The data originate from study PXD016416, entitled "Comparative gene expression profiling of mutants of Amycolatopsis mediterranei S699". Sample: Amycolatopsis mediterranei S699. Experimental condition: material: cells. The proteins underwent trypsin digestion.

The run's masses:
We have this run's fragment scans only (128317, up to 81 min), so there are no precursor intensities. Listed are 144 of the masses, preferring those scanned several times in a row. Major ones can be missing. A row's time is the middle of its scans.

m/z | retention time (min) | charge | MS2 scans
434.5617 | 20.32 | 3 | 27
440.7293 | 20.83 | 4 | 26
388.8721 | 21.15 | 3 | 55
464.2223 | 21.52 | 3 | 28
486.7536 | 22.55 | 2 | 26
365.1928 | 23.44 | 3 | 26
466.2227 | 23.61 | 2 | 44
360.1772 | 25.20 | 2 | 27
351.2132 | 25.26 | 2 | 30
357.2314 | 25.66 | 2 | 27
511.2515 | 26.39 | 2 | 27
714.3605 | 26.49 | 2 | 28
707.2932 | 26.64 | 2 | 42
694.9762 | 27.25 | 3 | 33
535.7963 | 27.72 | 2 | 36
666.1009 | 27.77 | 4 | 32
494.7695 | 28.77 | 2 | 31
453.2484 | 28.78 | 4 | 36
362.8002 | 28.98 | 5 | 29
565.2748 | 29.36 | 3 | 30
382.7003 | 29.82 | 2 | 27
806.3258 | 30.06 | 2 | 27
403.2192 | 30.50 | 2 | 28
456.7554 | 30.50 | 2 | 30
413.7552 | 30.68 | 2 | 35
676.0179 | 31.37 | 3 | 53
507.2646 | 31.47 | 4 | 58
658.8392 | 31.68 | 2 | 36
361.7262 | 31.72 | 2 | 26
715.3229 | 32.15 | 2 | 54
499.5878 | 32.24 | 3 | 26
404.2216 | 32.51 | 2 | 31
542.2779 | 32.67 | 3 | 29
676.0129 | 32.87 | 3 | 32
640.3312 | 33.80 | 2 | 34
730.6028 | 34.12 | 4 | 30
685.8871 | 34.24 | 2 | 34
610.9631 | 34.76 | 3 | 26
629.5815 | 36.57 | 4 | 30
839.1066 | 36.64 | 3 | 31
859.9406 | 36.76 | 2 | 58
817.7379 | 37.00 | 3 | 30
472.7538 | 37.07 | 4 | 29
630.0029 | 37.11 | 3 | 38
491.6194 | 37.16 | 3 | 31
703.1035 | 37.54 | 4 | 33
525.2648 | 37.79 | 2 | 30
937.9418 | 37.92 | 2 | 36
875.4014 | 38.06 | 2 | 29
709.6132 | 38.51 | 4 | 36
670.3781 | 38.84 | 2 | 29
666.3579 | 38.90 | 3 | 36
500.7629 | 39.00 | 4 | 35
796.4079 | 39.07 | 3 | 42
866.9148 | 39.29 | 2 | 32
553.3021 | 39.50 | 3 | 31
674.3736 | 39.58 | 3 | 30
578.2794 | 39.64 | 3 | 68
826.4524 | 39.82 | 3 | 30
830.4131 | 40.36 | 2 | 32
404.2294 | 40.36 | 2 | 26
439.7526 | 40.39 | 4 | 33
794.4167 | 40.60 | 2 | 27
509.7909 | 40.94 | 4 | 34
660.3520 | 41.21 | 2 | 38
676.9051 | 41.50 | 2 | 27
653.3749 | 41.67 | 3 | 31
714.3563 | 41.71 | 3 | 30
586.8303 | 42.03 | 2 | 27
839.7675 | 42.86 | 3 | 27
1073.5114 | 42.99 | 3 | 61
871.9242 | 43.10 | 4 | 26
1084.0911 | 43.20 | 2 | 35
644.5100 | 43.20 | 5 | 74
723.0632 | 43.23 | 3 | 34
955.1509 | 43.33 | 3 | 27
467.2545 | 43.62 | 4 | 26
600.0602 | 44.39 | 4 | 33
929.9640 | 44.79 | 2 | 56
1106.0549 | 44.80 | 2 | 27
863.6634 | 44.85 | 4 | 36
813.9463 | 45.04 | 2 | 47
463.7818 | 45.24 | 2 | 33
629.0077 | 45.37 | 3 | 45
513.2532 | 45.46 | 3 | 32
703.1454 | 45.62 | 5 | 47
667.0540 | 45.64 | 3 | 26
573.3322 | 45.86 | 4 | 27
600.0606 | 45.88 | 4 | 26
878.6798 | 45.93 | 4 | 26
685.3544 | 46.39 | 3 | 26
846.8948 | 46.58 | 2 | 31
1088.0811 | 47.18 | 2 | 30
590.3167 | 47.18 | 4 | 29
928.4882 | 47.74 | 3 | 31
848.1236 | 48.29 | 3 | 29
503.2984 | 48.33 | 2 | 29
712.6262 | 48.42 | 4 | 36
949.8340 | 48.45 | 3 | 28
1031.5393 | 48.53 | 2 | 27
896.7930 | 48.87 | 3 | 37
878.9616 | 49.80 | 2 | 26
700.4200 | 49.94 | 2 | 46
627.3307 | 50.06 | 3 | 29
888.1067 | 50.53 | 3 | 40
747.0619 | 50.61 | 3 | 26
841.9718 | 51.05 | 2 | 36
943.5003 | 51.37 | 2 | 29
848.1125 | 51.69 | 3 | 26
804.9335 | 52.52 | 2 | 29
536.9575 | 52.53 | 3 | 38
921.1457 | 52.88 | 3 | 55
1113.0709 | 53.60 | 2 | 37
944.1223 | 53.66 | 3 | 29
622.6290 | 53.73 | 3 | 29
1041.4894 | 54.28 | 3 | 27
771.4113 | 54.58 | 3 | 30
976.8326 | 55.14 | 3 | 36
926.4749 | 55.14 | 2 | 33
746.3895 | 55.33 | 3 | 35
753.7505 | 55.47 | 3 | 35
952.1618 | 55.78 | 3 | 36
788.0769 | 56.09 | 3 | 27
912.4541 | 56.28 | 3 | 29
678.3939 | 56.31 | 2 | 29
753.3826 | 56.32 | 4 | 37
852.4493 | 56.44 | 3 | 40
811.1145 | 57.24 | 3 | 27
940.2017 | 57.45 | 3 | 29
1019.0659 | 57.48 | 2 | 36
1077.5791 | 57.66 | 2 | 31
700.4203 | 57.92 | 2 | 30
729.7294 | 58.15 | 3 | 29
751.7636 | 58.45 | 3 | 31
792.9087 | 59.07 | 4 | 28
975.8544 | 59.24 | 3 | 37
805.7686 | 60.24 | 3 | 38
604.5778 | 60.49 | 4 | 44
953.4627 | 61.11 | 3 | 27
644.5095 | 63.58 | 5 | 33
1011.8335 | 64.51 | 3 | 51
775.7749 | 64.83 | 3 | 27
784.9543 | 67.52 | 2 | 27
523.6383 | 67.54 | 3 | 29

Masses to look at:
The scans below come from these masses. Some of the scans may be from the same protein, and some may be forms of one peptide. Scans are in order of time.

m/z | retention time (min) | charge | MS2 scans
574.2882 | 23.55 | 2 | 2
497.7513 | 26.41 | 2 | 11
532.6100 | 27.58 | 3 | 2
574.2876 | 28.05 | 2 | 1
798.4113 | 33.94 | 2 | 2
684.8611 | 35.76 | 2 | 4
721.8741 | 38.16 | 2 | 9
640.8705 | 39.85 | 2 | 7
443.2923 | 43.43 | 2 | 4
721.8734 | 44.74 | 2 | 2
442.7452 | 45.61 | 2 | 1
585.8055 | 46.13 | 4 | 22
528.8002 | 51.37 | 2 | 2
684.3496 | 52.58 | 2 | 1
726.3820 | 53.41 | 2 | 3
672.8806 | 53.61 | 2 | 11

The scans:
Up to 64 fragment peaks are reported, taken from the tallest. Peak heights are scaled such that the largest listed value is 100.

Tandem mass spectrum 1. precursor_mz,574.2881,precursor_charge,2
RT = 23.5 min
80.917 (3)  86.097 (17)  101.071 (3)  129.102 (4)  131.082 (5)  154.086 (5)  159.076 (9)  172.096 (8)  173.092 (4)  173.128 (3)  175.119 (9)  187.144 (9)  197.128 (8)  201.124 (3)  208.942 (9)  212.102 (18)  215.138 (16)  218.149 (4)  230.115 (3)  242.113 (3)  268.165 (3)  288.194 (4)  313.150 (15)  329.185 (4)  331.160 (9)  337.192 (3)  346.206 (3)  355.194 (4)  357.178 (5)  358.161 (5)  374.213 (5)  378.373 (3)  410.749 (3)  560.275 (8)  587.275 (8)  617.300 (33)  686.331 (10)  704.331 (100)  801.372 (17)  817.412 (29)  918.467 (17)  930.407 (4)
Proposed peptides:
1. ASATLSGGEAQR (confidence 0.99)
Fragment annotation: 704.331: y7+; 617.300: y6+; 817.412: y8+; 212.102: b3-H2O+; 86.097: immonium L/I; 918.467: y9+; 215.138: TL internal; 313.150: b4-H2O+; 686.331: y7-H2O+; 175.119: y1+; 331.160: b4+; 159.076: b2+; 187.144: TL-CO internal; 560.275: y5+; 197.128: TL-H2O internal; 374.213: y3+; 131.082: a2+; 173.092: AT internal; 230.115: b3+; 101.071: immonium Q; 173.128: LS-CO internal; 201.124: LS internal

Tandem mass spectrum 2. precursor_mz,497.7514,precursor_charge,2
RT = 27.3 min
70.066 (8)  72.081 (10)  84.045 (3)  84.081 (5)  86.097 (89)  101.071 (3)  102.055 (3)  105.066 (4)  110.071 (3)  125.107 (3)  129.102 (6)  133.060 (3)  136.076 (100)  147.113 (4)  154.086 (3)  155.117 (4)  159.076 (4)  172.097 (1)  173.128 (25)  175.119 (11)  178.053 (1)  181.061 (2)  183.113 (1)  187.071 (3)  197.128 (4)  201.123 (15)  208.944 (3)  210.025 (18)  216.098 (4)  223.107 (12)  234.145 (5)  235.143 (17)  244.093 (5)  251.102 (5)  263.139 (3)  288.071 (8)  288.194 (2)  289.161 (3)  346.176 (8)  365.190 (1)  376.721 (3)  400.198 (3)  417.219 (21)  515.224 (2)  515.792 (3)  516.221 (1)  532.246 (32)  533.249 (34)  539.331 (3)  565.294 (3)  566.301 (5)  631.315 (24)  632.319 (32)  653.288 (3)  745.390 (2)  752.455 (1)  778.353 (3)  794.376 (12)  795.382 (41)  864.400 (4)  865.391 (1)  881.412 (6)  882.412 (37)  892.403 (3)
Proposed peptides:
1. LSYVDQNR (confidence 0.99)
Fragment annotation: 136.076: immonium Y; 86.097: immonium L/I; 532.246: y4+; 173.128: a2+; 631.315: y5+; 417.219: y3+; 235.143: YV-CO internal; 201.123: b2+; 794.376: y6+; 223.107: SY-CO internal; 175.119: y1+; 72.081: immonium V; 346.176: b3-H2O+; 881.412: y7+; 244.093: DQ internal; 251.102: SY internal; 216.098: DQ-CO internal; 84.045: immonium Q-NH3; 101.071: immonium Q; 263.139: YV internal; 289.161: y2+; 515.224: y4-NH3+; 183.113: b2-H2O+

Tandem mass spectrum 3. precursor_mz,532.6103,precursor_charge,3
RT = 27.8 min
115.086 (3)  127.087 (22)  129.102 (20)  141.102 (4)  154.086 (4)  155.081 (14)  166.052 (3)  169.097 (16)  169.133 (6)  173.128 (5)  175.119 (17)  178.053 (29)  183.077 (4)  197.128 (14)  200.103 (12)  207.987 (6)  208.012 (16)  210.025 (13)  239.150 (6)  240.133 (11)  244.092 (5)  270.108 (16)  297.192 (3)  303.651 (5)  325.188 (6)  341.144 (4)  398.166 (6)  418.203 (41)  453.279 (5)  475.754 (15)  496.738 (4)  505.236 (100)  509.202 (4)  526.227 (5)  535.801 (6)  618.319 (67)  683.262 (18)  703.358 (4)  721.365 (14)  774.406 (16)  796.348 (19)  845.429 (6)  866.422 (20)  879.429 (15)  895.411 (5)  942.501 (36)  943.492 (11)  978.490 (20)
Proposed peptides:
1. GPDQQKPAGVLSGGER (confidence 0.99)
Fragment annotation: 505.236: y5+; 618.319: y6+; 418.203: y4+; 942.501: y10+; 127.087: a2+; 978.490: b10+; 175.119: y1+; 169.097: PA internal; 774.406: y8+; 270.108: b3+; 879.429: b9+; 721.365: y14++; 155.081: b2+; 325.188: PAGV internal; 535.801: y11++; 398.166: b4+; 244.092: DQ internal; 526.227: b5+; 509.202: b5-NH3+; 341.144: PDQ internal; 141.102: PA-CO internal; 297.192: KPA internal

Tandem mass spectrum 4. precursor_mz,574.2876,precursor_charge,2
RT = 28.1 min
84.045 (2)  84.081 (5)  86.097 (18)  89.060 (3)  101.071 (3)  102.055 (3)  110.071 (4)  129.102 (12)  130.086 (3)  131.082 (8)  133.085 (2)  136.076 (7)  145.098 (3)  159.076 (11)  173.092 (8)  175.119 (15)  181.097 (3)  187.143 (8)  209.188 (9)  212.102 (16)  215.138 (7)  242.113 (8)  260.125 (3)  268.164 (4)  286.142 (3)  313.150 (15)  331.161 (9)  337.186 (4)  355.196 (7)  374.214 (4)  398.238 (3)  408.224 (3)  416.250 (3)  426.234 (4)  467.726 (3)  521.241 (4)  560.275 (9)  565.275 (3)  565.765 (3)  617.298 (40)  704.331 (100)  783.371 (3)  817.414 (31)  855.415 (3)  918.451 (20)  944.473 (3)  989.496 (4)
The same precursor as scan 1, but 5 min later. Recurring here: scan 1's b4+, y1+, y3+, y5+, y6+, y7+, y8+ and y9+.
Proposed peptides:
1. ASATLSGGEAQR (confidence 0.99)
Fragment annotation: 704.331: y7+; 617.298: y6+; 817.414: y8+; 918.451: y9+; 86.097: immonium L/I; 212.102: b3-H2O+; 313.150: b4-H2O+; 175.119: y1+; 159.076: b2+; 331.161: b4+; 560.275: y5+; 131.082: a2+; 242.113: SAT-H2O internal; 173.092: AT internal; 187.143: TL-CO internal; 215.138: TL internal; 374.214: y3+; 426.234: b5-H2O+; 989.496: y10+; 102.055: immonium E; 260.125: SAT internal; 145.098: AT-CO internal; 565.765: parent-NH3++; 101.071: immonium Q; 565.275: parent-H2O++; 84.045: immonium E-H2O

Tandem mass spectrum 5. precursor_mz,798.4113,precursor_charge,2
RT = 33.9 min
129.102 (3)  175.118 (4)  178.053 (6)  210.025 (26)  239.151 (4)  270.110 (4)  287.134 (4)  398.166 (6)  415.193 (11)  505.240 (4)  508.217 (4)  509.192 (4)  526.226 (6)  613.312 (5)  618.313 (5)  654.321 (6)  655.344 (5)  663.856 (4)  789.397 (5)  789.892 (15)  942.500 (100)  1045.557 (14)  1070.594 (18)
Same neutral mass as scan 3, at another charge, but 6 min later. Recurring here: that scan's b3+, b4+, b5+, y1+, y5+, y6+ and y10+.
Proposed peptides:
1. GPDQQKPAGVLSGGER (confidence 0.90)
Fragment annotation: 942.500: y10+; 1070.594: y11+; 789.892: parent-NH3++; 398.166: b4+; 526.226: b5+; 654.321: b6+; 655.344: y13-NH3++; 789.397: parent-H2O++; 618.313: y6+; 663.856: y13++; 270.110: b3+; 175.118: y1+; 508.217: b5-H2O+; 509.192: b5-NH3+; 287.134: y2-NH3+; 505.240: y5+

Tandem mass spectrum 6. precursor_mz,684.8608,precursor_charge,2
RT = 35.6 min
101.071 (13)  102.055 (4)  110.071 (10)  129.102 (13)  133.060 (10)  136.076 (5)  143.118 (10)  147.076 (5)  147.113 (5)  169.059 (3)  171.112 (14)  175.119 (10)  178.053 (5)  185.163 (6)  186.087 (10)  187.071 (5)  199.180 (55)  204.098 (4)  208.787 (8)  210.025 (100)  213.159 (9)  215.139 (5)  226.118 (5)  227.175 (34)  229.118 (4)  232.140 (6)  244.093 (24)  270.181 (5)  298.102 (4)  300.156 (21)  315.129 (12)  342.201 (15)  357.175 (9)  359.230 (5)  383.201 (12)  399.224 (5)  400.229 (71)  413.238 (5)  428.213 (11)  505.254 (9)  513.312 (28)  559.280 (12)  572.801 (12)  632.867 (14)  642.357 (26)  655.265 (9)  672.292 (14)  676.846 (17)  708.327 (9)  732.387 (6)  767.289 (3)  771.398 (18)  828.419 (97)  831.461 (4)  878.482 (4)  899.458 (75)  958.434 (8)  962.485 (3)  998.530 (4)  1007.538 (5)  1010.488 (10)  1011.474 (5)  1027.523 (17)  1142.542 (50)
Proposed peptides:
1. ILDQAGEELPAGR (confidence 0.99)
Fragment annotation: 828.419: y8+; 899.458: y9+; 400.229: y4+; 199.180: a2+; 1142.542: y11+; 227.175: b2+; 513.312: y5+; 642.357: y6+; 244.093: DQ internal; 771.398: y7+; 1027.523: y10+; 342.201: b3+; 101.071: immonium Q; 383.201: y4-NH3+; 315.129: DQA internal; 428.213: LDQA internal; 175.119: y1+; 1010.488: y10-NH3+; 357.175: LDQ internal; 505.254: y10-H2O++; 232.140: y2+; 187.071: GE internal; 226.118: PAG internal; 229.118: LD internal; 102.055: immonium E; 169.059: GE-H2O internal

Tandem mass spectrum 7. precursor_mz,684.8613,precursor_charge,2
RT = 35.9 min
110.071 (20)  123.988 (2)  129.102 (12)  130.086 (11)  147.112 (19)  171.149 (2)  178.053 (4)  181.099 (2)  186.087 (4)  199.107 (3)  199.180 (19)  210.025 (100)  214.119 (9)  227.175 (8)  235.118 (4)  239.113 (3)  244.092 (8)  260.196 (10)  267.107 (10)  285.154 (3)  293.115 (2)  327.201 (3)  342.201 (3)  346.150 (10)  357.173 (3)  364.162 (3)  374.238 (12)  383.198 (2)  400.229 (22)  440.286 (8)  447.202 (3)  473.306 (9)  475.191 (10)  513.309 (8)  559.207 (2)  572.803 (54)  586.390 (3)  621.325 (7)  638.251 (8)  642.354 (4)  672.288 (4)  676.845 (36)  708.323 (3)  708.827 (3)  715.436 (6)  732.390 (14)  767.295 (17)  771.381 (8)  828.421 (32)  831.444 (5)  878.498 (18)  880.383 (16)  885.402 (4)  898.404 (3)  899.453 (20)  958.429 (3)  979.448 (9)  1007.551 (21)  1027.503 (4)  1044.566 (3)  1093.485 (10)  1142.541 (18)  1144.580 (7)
The same precursor as scan 6 and at about the same time. Recurring here: that scan's b3+, y4+, y5+, y6+, y8+, y9+, y10+ and y11+.
Proposed peptides:
1. ILDQAGEELPAGR (confidence 0.99)
Fragment annotation: 828.421: y8+; 400.229: y4+; 899.453: y9+; 199.180: a2+; 1142.541: y11+; 227.175: b2+; 513.309: y5+; 1027.503: y10+; 642.354: y6+; 357.173: LDQ internal; 342.201: b3+; 383.198: y4-NH3+
Probable co-eluting peptide: EPHEYEIVNIK (2+), giving 147.112: y1+; 260.196: y2+; 364.162: b3+; 374.238: y3+; 473.306: y4+; 586.390: y5+; 715.436: y6+; 878.498: y7+

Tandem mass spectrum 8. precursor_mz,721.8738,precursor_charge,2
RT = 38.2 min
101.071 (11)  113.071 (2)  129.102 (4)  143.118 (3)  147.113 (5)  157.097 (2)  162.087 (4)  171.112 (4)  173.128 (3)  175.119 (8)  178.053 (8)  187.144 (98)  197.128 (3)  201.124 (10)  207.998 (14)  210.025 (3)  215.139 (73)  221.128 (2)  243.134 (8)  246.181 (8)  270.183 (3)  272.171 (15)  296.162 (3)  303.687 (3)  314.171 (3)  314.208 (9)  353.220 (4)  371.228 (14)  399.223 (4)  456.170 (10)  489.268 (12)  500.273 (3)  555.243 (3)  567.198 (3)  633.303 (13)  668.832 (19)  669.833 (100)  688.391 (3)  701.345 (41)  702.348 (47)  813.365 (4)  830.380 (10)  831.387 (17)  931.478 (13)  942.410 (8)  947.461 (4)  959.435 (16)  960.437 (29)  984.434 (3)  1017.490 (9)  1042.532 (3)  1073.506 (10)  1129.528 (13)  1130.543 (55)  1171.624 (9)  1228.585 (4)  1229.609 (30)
Proposed peptides:
1. TIVGLEEPDGGEVK (confidence 0.99)
Fragment annotation: 187.144: a2+; 215.139: b2+; 701.345: y7+; 959.435: y9+; 371.228: b4+; 1129.528: y11+; 489.268: y5+; 456.170: PDGGE internal; 830.380: y8+; 314.208: b3+; 942.410: y9-NH3+; 246.181: y2+; 147.113: y1+; 1228.585: y12+; 129.102: y1-H2O+; 813.365: y8-NH3+; 399.223: VGLE internal; 353.220: b4-H2O+; 270.183: IVG internal; 197.128: b2-H2O+; 555.243: PDGGEV internal

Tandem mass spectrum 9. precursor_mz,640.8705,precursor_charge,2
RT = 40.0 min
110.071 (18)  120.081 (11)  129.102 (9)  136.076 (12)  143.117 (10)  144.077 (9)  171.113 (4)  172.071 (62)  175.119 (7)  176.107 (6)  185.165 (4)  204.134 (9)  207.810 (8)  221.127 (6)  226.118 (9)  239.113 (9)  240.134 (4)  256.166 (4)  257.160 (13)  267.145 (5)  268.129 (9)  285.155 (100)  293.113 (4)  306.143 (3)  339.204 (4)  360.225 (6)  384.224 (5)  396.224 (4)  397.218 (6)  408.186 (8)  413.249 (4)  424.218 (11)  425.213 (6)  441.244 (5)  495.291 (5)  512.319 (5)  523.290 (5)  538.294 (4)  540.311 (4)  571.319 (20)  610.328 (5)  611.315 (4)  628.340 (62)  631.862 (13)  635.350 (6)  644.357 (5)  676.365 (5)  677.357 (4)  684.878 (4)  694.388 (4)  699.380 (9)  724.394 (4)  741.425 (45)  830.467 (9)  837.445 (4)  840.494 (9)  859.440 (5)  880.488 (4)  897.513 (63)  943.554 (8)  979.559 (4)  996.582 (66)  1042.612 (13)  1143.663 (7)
Proposed peptides:
1. NGIVGVIGPNGVGK (confidence 0.99)
Fragment annotation: 285.155: b3+; 996.582: y11+; 897.513: y10+; 628.340: y7+; 172.071: b2+; 741.425: y8+; 571.319: y6+; 631.862: parent-H2O++; 257.160: a3+; 424.218: b5-NH3+; 143.117: GI-CO internal; 268.129: b3-NH3+; 144.077: a2+; 129.102: y1-H2O+; 840.494: y9+; 204.134: y2+; 425.213: PNGVG internal; 360.225: y4+; 441.244: b5+; 523.290: b6-NH3+; 267.145: b3-H2O+; 384.224: b4+; 512.319: a6+; 413.249: a5+; 256.166: VGV internal; 540.311: b6+; 171.113: GI internal; 979.559: y11-NH3+; 724.394: y8-NH3+; 880.488: y10-NH3+; 611.315: y7-NH3+

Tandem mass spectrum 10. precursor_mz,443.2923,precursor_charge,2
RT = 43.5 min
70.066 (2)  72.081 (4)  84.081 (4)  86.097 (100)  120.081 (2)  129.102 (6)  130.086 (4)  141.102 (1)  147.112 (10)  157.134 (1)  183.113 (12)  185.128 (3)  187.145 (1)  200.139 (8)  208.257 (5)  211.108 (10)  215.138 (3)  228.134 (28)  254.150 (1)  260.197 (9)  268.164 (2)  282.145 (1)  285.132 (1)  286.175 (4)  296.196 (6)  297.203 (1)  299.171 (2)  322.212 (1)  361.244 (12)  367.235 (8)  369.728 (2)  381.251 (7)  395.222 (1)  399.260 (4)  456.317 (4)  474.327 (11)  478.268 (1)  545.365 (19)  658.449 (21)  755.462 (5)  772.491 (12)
Proposed peptides:
1. LNLALTLK (confidence 0.99)
Fragment annotation: 86.097: immonium L/I; 228.134: b2+; 658.449: y6+; 545.365: y5+; 772.491: y7+; 361.244: y3+; 474.327: y4+; 211.108: b2-NH3+; 147.112: y1+; 260.197: y2+; 200.139: a2+; 129.102: y1-H2O+; 755.462: y7-NH3+; 286.175: ALT internal; 399.260: LALT internal; 130.086: y1-NH3+; 84.081: immonium K-NH3; 456.317: y4-H2O+; 215.138: LT internal; 185.128: LA internal; 299.171: NLA internal; 268.164: ALT-H2O internal; 157.134: LA-CO internal; 187.145: LT-CO internal

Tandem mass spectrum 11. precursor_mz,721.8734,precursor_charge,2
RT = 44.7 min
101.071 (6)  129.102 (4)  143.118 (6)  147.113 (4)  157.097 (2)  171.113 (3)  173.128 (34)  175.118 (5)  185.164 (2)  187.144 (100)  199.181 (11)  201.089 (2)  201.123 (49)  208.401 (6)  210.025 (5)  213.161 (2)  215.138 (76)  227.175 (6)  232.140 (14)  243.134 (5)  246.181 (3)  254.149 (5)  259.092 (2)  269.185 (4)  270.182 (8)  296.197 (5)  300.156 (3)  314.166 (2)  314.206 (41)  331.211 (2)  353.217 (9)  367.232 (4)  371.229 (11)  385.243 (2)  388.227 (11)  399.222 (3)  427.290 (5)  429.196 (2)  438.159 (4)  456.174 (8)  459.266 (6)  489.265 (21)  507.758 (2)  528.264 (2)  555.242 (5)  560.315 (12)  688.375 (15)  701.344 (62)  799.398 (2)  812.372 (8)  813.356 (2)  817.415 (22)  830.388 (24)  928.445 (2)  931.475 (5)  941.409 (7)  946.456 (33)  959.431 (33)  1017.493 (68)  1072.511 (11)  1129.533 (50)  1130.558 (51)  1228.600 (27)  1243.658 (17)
Same precursor as scan 8, but 7 min later. Shared peaks include scan 8's y1+, y2+, y5+, y7+, y8+, y9+, y11+ and y12+.
Proposed peptides:
1. TIVGLEEPDGGEVK (confidence 0.99)
Fragment annotation: 187.144: a2+; 215.138: b2+; 701.344: y7+; 1129.533: y11+; 314.206: b3+; 959.431: y9+; 1228.600: y12+; 830.388: y8+; 489.265: y5+; 371.229: b4+; 1072.511: y10+; 353.217: b4-H2O+; 456.174: PDGGE internal; 812.372: y8-H2O+; 270.182: IVG internal; 143.118: GL-CO internal; 296.197: b3-H2O+; 555.242: PDGGEV internal; 243.134: LE internal; 129.102: y1-H2O+; 147.113: y1+; 171.113: GL internal; 246.181: y2+; 300.156: GLE internal; 399.222: VGLE internal; 813.356: y8-NH3+; 185.164: IV-CO internal; 259.092: EE internal; 213.161: IV internal; 429.196: GLEE internal; 157.097: VG internal
Probable co-eluting peptide: TVLLAEEQTAGVGR (2+), giving 175.118: y1+; 201.123: b2+; 232.140: y2+; 331.211: y3+; 388.227: y4+; 427.290: b4+; 459.266: y5+; 560.315: y6+; 688.375: y7+; 817.415: y8+; 946.456: y9+; 1017.493: y10+; 1243.658: y12+

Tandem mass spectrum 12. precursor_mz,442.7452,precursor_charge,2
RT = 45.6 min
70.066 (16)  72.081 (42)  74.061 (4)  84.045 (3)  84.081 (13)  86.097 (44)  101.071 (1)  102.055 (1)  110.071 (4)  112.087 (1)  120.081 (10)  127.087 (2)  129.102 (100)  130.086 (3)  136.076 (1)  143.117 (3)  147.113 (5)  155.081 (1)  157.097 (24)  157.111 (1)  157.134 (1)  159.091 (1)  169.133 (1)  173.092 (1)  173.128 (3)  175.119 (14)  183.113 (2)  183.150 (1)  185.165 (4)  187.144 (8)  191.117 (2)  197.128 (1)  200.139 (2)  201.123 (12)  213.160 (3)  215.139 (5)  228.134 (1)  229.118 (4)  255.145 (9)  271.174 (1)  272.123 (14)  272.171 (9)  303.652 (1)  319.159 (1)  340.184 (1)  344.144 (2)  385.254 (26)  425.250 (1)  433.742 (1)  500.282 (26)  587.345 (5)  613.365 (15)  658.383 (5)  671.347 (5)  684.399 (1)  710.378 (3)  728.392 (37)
Proposed peptides:
1. GVDLDLPR (confidence 0.99)
Fragment annotation: 129.102: a2+; 86.097: immonium L/I; 72.081: immonium V; 728.392: y6+; 500.282: y4+; 385.254: y3+; 157.097: b2+; 70.066: immonium P; 613.365: y5+; 272.123: b3+; 175.119: y1+; 201.123: DL-CO internal; 255.145: y2-NH3+; 272.171: y2+; 229.118: DL internal; 344.144: DLD internal; 433.742: parent-H2O++; 112.087: immonium R-NH3

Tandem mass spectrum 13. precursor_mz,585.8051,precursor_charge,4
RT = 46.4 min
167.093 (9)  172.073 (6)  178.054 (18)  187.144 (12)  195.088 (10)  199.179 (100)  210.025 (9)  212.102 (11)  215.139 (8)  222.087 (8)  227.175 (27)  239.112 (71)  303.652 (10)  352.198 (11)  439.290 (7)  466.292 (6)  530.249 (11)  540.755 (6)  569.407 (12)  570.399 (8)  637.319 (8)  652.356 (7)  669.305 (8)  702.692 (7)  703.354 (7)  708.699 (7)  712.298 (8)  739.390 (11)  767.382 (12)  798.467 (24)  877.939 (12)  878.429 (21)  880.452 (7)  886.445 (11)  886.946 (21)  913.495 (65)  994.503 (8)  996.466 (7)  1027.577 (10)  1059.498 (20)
Proposed peptides: unidentified

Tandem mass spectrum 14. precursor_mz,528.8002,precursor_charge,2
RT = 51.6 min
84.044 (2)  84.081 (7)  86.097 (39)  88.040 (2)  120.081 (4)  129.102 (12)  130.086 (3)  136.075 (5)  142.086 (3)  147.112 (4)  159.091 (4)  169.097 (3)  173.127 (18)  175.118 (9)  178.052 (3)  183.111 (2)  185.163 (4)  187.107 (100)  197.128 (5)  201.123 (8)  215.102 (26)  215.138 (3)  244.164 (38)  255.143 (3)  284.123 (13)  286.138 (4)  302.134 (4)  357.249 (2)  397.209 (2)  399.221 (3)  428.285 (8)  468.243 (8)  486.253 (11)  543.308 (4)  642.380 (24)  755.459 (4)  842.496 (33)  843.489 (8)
Proposed peptides:
1. DVSIVDALPK (confidence 0.99)
Fragment annotation: 187.107: a2+; 86.097: immonium L/I; 244.164: y2+; 842.496: y8+; 215.102: b2+; 642.380: y6+; 173.127: SI-CO internal; 284.123: b3-H2O+; 129.102: y1-H2O+; 201.123: SI internal; 428.285: y4+; 84.081: immonium K-NH3; 302.134: b3+; 543.308: y5+; 147.112: y1+; 755.459: y7+; 286.138: VDA internal; 130.086: y1-NH3+; 399.221: IVDA internal; 397.209: b4-H2O+; 357.249: y3+; 183.111: SI-H2O internal; 88.040: a1+

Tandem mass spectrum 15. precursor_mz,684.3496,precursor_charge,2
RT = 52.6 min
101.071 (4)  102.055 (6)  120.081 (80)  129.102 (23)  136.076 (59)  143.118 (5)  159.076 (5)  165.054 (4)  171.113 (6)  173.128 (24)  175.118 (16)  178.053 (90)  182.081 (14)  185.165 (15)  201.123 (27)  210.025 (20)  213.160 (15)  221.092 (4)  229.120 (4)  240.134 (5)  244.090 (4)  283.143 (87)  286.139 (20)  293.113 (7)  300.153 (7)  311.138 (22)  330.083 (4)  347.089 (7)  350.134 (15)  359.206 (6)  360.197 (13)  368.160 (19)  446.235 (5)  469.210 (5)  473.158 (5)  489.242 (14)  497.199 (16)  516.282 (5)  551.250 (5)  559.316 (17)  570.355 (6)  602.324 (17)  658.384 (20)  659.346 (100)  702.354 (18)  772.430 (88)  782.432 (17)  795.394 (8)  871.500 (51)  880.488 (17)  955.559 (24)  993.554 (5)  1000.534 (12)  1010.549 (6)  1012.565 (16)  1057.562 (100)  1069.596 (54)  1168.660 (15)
Proposed peptides:
1. FYGEVLGLEQGR (confidence 0.99)
Fragment annotation: 1057.562: y10+; 659.346: y6+; 772.430: y7+; 283.143: a2+; 120.081: immonium F; 136.076: immonium Y; 871.500: y8+; 311.138: b2+; 286.139: GEV internal; 368.160: b3+; 602.324: y5+; 497.199: b4+; 175.118: y1+; 350.134: YGE internal; 213.160: VL internal; 185.165: VL-CO internal; 489.242: y4+; 360.197: y3+; 1000.534: y9+; 300.153: GLE internal; 102.055: immonium E; 171.113: LG internal; 143.118: LG-CO internal; 469.210: a4+; 101.071: immonium Q; 221.092: YG internal; 229.120: EV internal
Probable co-eluting peptide: SLVGGPSLVLSSPR (2+), giving 201.123: b2+; 359.206: y3+; 446.235: y4+; 559.316: y5+; 658.384: y6+; 955.559: y9+; 1069.596: y11+; 1168.660: y12+

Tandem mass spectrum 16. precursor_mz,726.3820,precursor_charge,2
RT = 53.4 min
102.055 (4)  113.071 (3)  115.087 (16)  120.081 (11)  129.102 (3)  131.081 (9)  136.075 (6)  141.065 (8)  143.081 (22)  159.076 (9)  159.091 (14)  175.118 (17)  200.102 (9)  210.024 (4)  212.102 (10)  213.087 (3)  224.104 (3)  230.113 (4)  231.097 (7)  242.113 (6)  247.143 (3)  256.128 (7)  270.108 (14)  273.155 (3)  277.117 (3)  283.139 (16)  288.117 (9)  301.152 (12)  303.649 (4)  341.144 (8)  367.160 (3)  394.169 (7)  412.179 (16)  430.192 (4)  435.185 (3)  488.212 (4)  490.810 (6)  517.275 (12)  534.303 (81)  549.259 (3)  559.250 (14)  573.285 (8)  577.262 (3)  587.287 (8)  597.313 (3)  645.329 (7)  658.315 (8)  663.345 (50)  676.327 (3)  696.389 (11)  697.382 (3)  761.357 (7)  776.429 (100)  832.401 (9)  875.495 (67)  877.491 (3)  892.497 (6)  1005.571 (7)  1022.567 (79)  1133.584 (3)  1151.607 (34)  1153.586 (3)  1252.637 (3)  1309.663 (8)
Proposed peptides:
1. AAGTEFVIEPYVR (confidence 0.99)
Fragment annotation: 776.429: y6+; 534.303: y4+; 1022.567: y8+; 875.495: y7+; 663.345: y5+; 1151.607: y9+; 143.081: b2+; 175.118: y1+; 412.179: b5-H2O+; 115.087: a2+; 283.139: b4-H2O+; 559.250: b6-H2O+; 270.108: GTE-H2O internal; 517.275: y4-NH3+; 301.152: b4+; 120.081: immonium F; 212.102: AGT-H2O internal; 131.081: GT-CO internal; 200.102: b3+; 159.076: GT internal; 288.117: GTE internal; 141.065: GT-H2O internal; 1309.663: y11+; 658.315: b7-H2O+; 645.329: y5-H2O+; 231.097: TE internal; 136.075: immonium Y; 430.192: b5+; 230.113: AGT internal; 102.055: immonium E; 273.155: a4+; 247.143: FV internal; 577.262: b6+; 213.087: TE-H2O internal; 435.185: GTEF internal; 277.117: EF internal; 676.327: b7+

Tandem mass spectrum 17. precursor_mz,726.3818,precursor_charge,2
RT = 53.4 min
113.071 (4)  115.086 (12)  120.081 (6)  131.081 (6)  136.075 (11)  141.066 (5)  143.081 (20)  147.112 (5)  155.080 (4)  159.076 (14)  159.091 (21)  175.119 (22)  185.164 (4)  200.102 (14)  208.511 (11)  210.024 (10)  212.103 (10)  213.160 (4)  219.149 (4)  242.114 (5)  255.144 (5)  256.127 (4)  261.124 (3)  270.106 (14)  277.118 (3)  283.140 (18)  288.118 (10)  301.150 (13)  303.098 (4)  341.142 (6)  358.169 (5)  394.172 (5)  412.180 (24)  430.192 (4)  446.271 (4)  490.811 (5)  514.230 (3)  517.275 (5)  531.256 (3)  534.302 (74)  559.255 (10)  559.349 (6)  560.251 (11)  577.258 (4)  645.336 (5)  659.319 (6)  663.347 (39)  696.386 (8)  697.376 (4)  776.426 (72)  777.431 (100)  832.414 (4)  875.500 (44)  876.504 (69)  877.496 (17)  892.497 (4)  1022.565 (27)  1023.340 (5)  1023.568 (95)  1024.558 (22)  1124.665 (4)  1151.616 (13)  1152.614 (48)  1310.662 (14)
Same precursor as scan 16 and at about the same time. Recurring here: scan 16's b6+, y1+, y4+, y5+, y6+, y7+, y8+ and y9+.
Proposed peptides:
1. AAGTEFVIEPYVR (confidence 0.99)
Fragment annotation: 534.302: y4+; 776.426: y6+; 875.500: y7+; 663.347: y5+; 1022.565: y8+; 412.180: b5-H2O+; 175.119: y1+; 143.081: b2+; 283.140: b4-H2O+; 270.106: GTE-H2O internal; 159.076: GT internal; 200.102: b3+; 1151.616: y9+; 301.150: b4+; 115.086: a2+; 136.075: immonium Y; 288.118: GTE internal; 559.255: b6-H2O+; 120.081: immonium F; 131.081: GT-CO internal; 517.275: y4-NH3+; 141.066: GT-H2O internal; 645.336: y5-H2O+; 185.164: VI-CO internal; 213.160: VI internal; 577.258: b6+; 430.192: b5+; 277.118: EF internal; 261.124: PY internal

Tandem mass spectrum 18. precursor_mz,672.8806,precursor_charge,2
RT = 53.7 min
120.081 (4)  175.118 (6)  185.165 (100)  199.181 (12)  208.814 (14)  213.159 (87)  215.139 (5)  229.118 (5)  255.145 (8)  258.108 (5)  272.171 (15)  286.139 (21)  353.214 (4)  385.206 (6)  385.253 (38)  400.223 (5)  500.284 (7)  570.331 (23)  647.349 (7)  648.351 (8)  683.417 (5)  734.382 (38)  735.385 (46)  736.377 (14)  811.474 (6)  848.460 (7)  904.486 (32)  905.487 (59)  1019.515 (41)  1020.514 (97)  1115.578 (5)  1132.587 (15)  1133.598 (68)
Proposed peptides:
1. VLIDGLSFDLPR (confidence 0.99)
Fragment annotation: 185.165: a2+; 213.159: b2+; 1019.515: y9+; 734.382: y6+; 385.253: y3+; 904.486: y8+; 286.139: IDG internal; 272.171: y2+; 1132.587: y10+; 255.145: y2-NH3+; 500.284: y4+; 647.349: y5+; 175.118: y1+; 229.118: ID internal; 1115.578: y10-NH3+; 120.081: immonium F

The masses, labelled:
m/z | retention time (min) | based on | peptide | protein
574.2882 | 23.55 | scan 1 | ASATLSGGEAQR | uvrA
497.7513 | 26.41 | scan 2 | LSYVDQNR | ettA
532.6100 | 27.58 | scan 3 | GPDQQKPAGVLSGGER | ettA
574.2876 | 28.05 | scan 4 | ASATLSGGEAQR | uvrA
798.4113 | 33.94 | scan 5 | GPDQQKPAGVLSGGER | ettA
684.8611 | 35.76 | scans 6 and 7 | ILDQAGEELPAGR | Propionyl-CoA synthetase (A0A9R0P653)
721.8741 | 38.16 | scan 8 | TIVGLEEPDGGEVK | ettA
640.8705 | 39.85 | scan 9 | NGIVGVIGPNGVGK | ettA
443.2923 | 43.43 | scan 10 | LNLALTLK | ettA
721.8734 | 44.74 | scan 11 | TIVGLEEPDGGEVK | ettA
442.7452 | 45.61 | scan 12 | GVDLDLPR | uvrA
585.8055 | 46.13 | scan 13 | no label | -
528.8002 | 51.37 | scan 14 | DVSIVDALPK | Propionyl-CoA synthetase (A0A9R0P653)
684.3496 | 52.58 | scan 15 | FYGEVLGLEQGR | Glyoxalase/bleomycin resistance protein/dioxygenase (A0A9R0U8R4)
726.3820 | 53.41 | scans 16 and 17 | AAGTEFVIEPYVR | Glyoxalase/bleomycin resistance protein/dioxygenase (A0A9R0U8R4)
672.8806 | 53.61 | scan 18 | VLIDGLSFDLPR | ettA

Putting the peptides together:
- Scans 1, 4 and 12: 2 peptides of UvrABC system protein A (uvrA, A0A9R0UBD5). These scans cover residues 17-24 and 494-505 of its 954 residues.
- Scans 2, 3, 5, 8, 9, 10, 11 and 18: 6 peptides of Energy-dependent translational throttle protein EttA (ettA, A0A9R0P399). These scans cover residues 335-360, 366-379, 386-393, 433-448 and 451-458 of its 558 residues.
- Scans 6, 7 and 14: 2 peptides of Propionyl-CoA synthetase (RAM_42440, A0A9R0P653). These scans cover residues 425-437 and 574-583 of its 623 residues.
- Scans 15, 16 and 17: 2 peptides of Glyoxalase/bleomycin resistance protein/dioxygenase (RAM_17250, A0A9R0U8R4). These scans cover residues 23-34 and 93-105 of its 140 residues.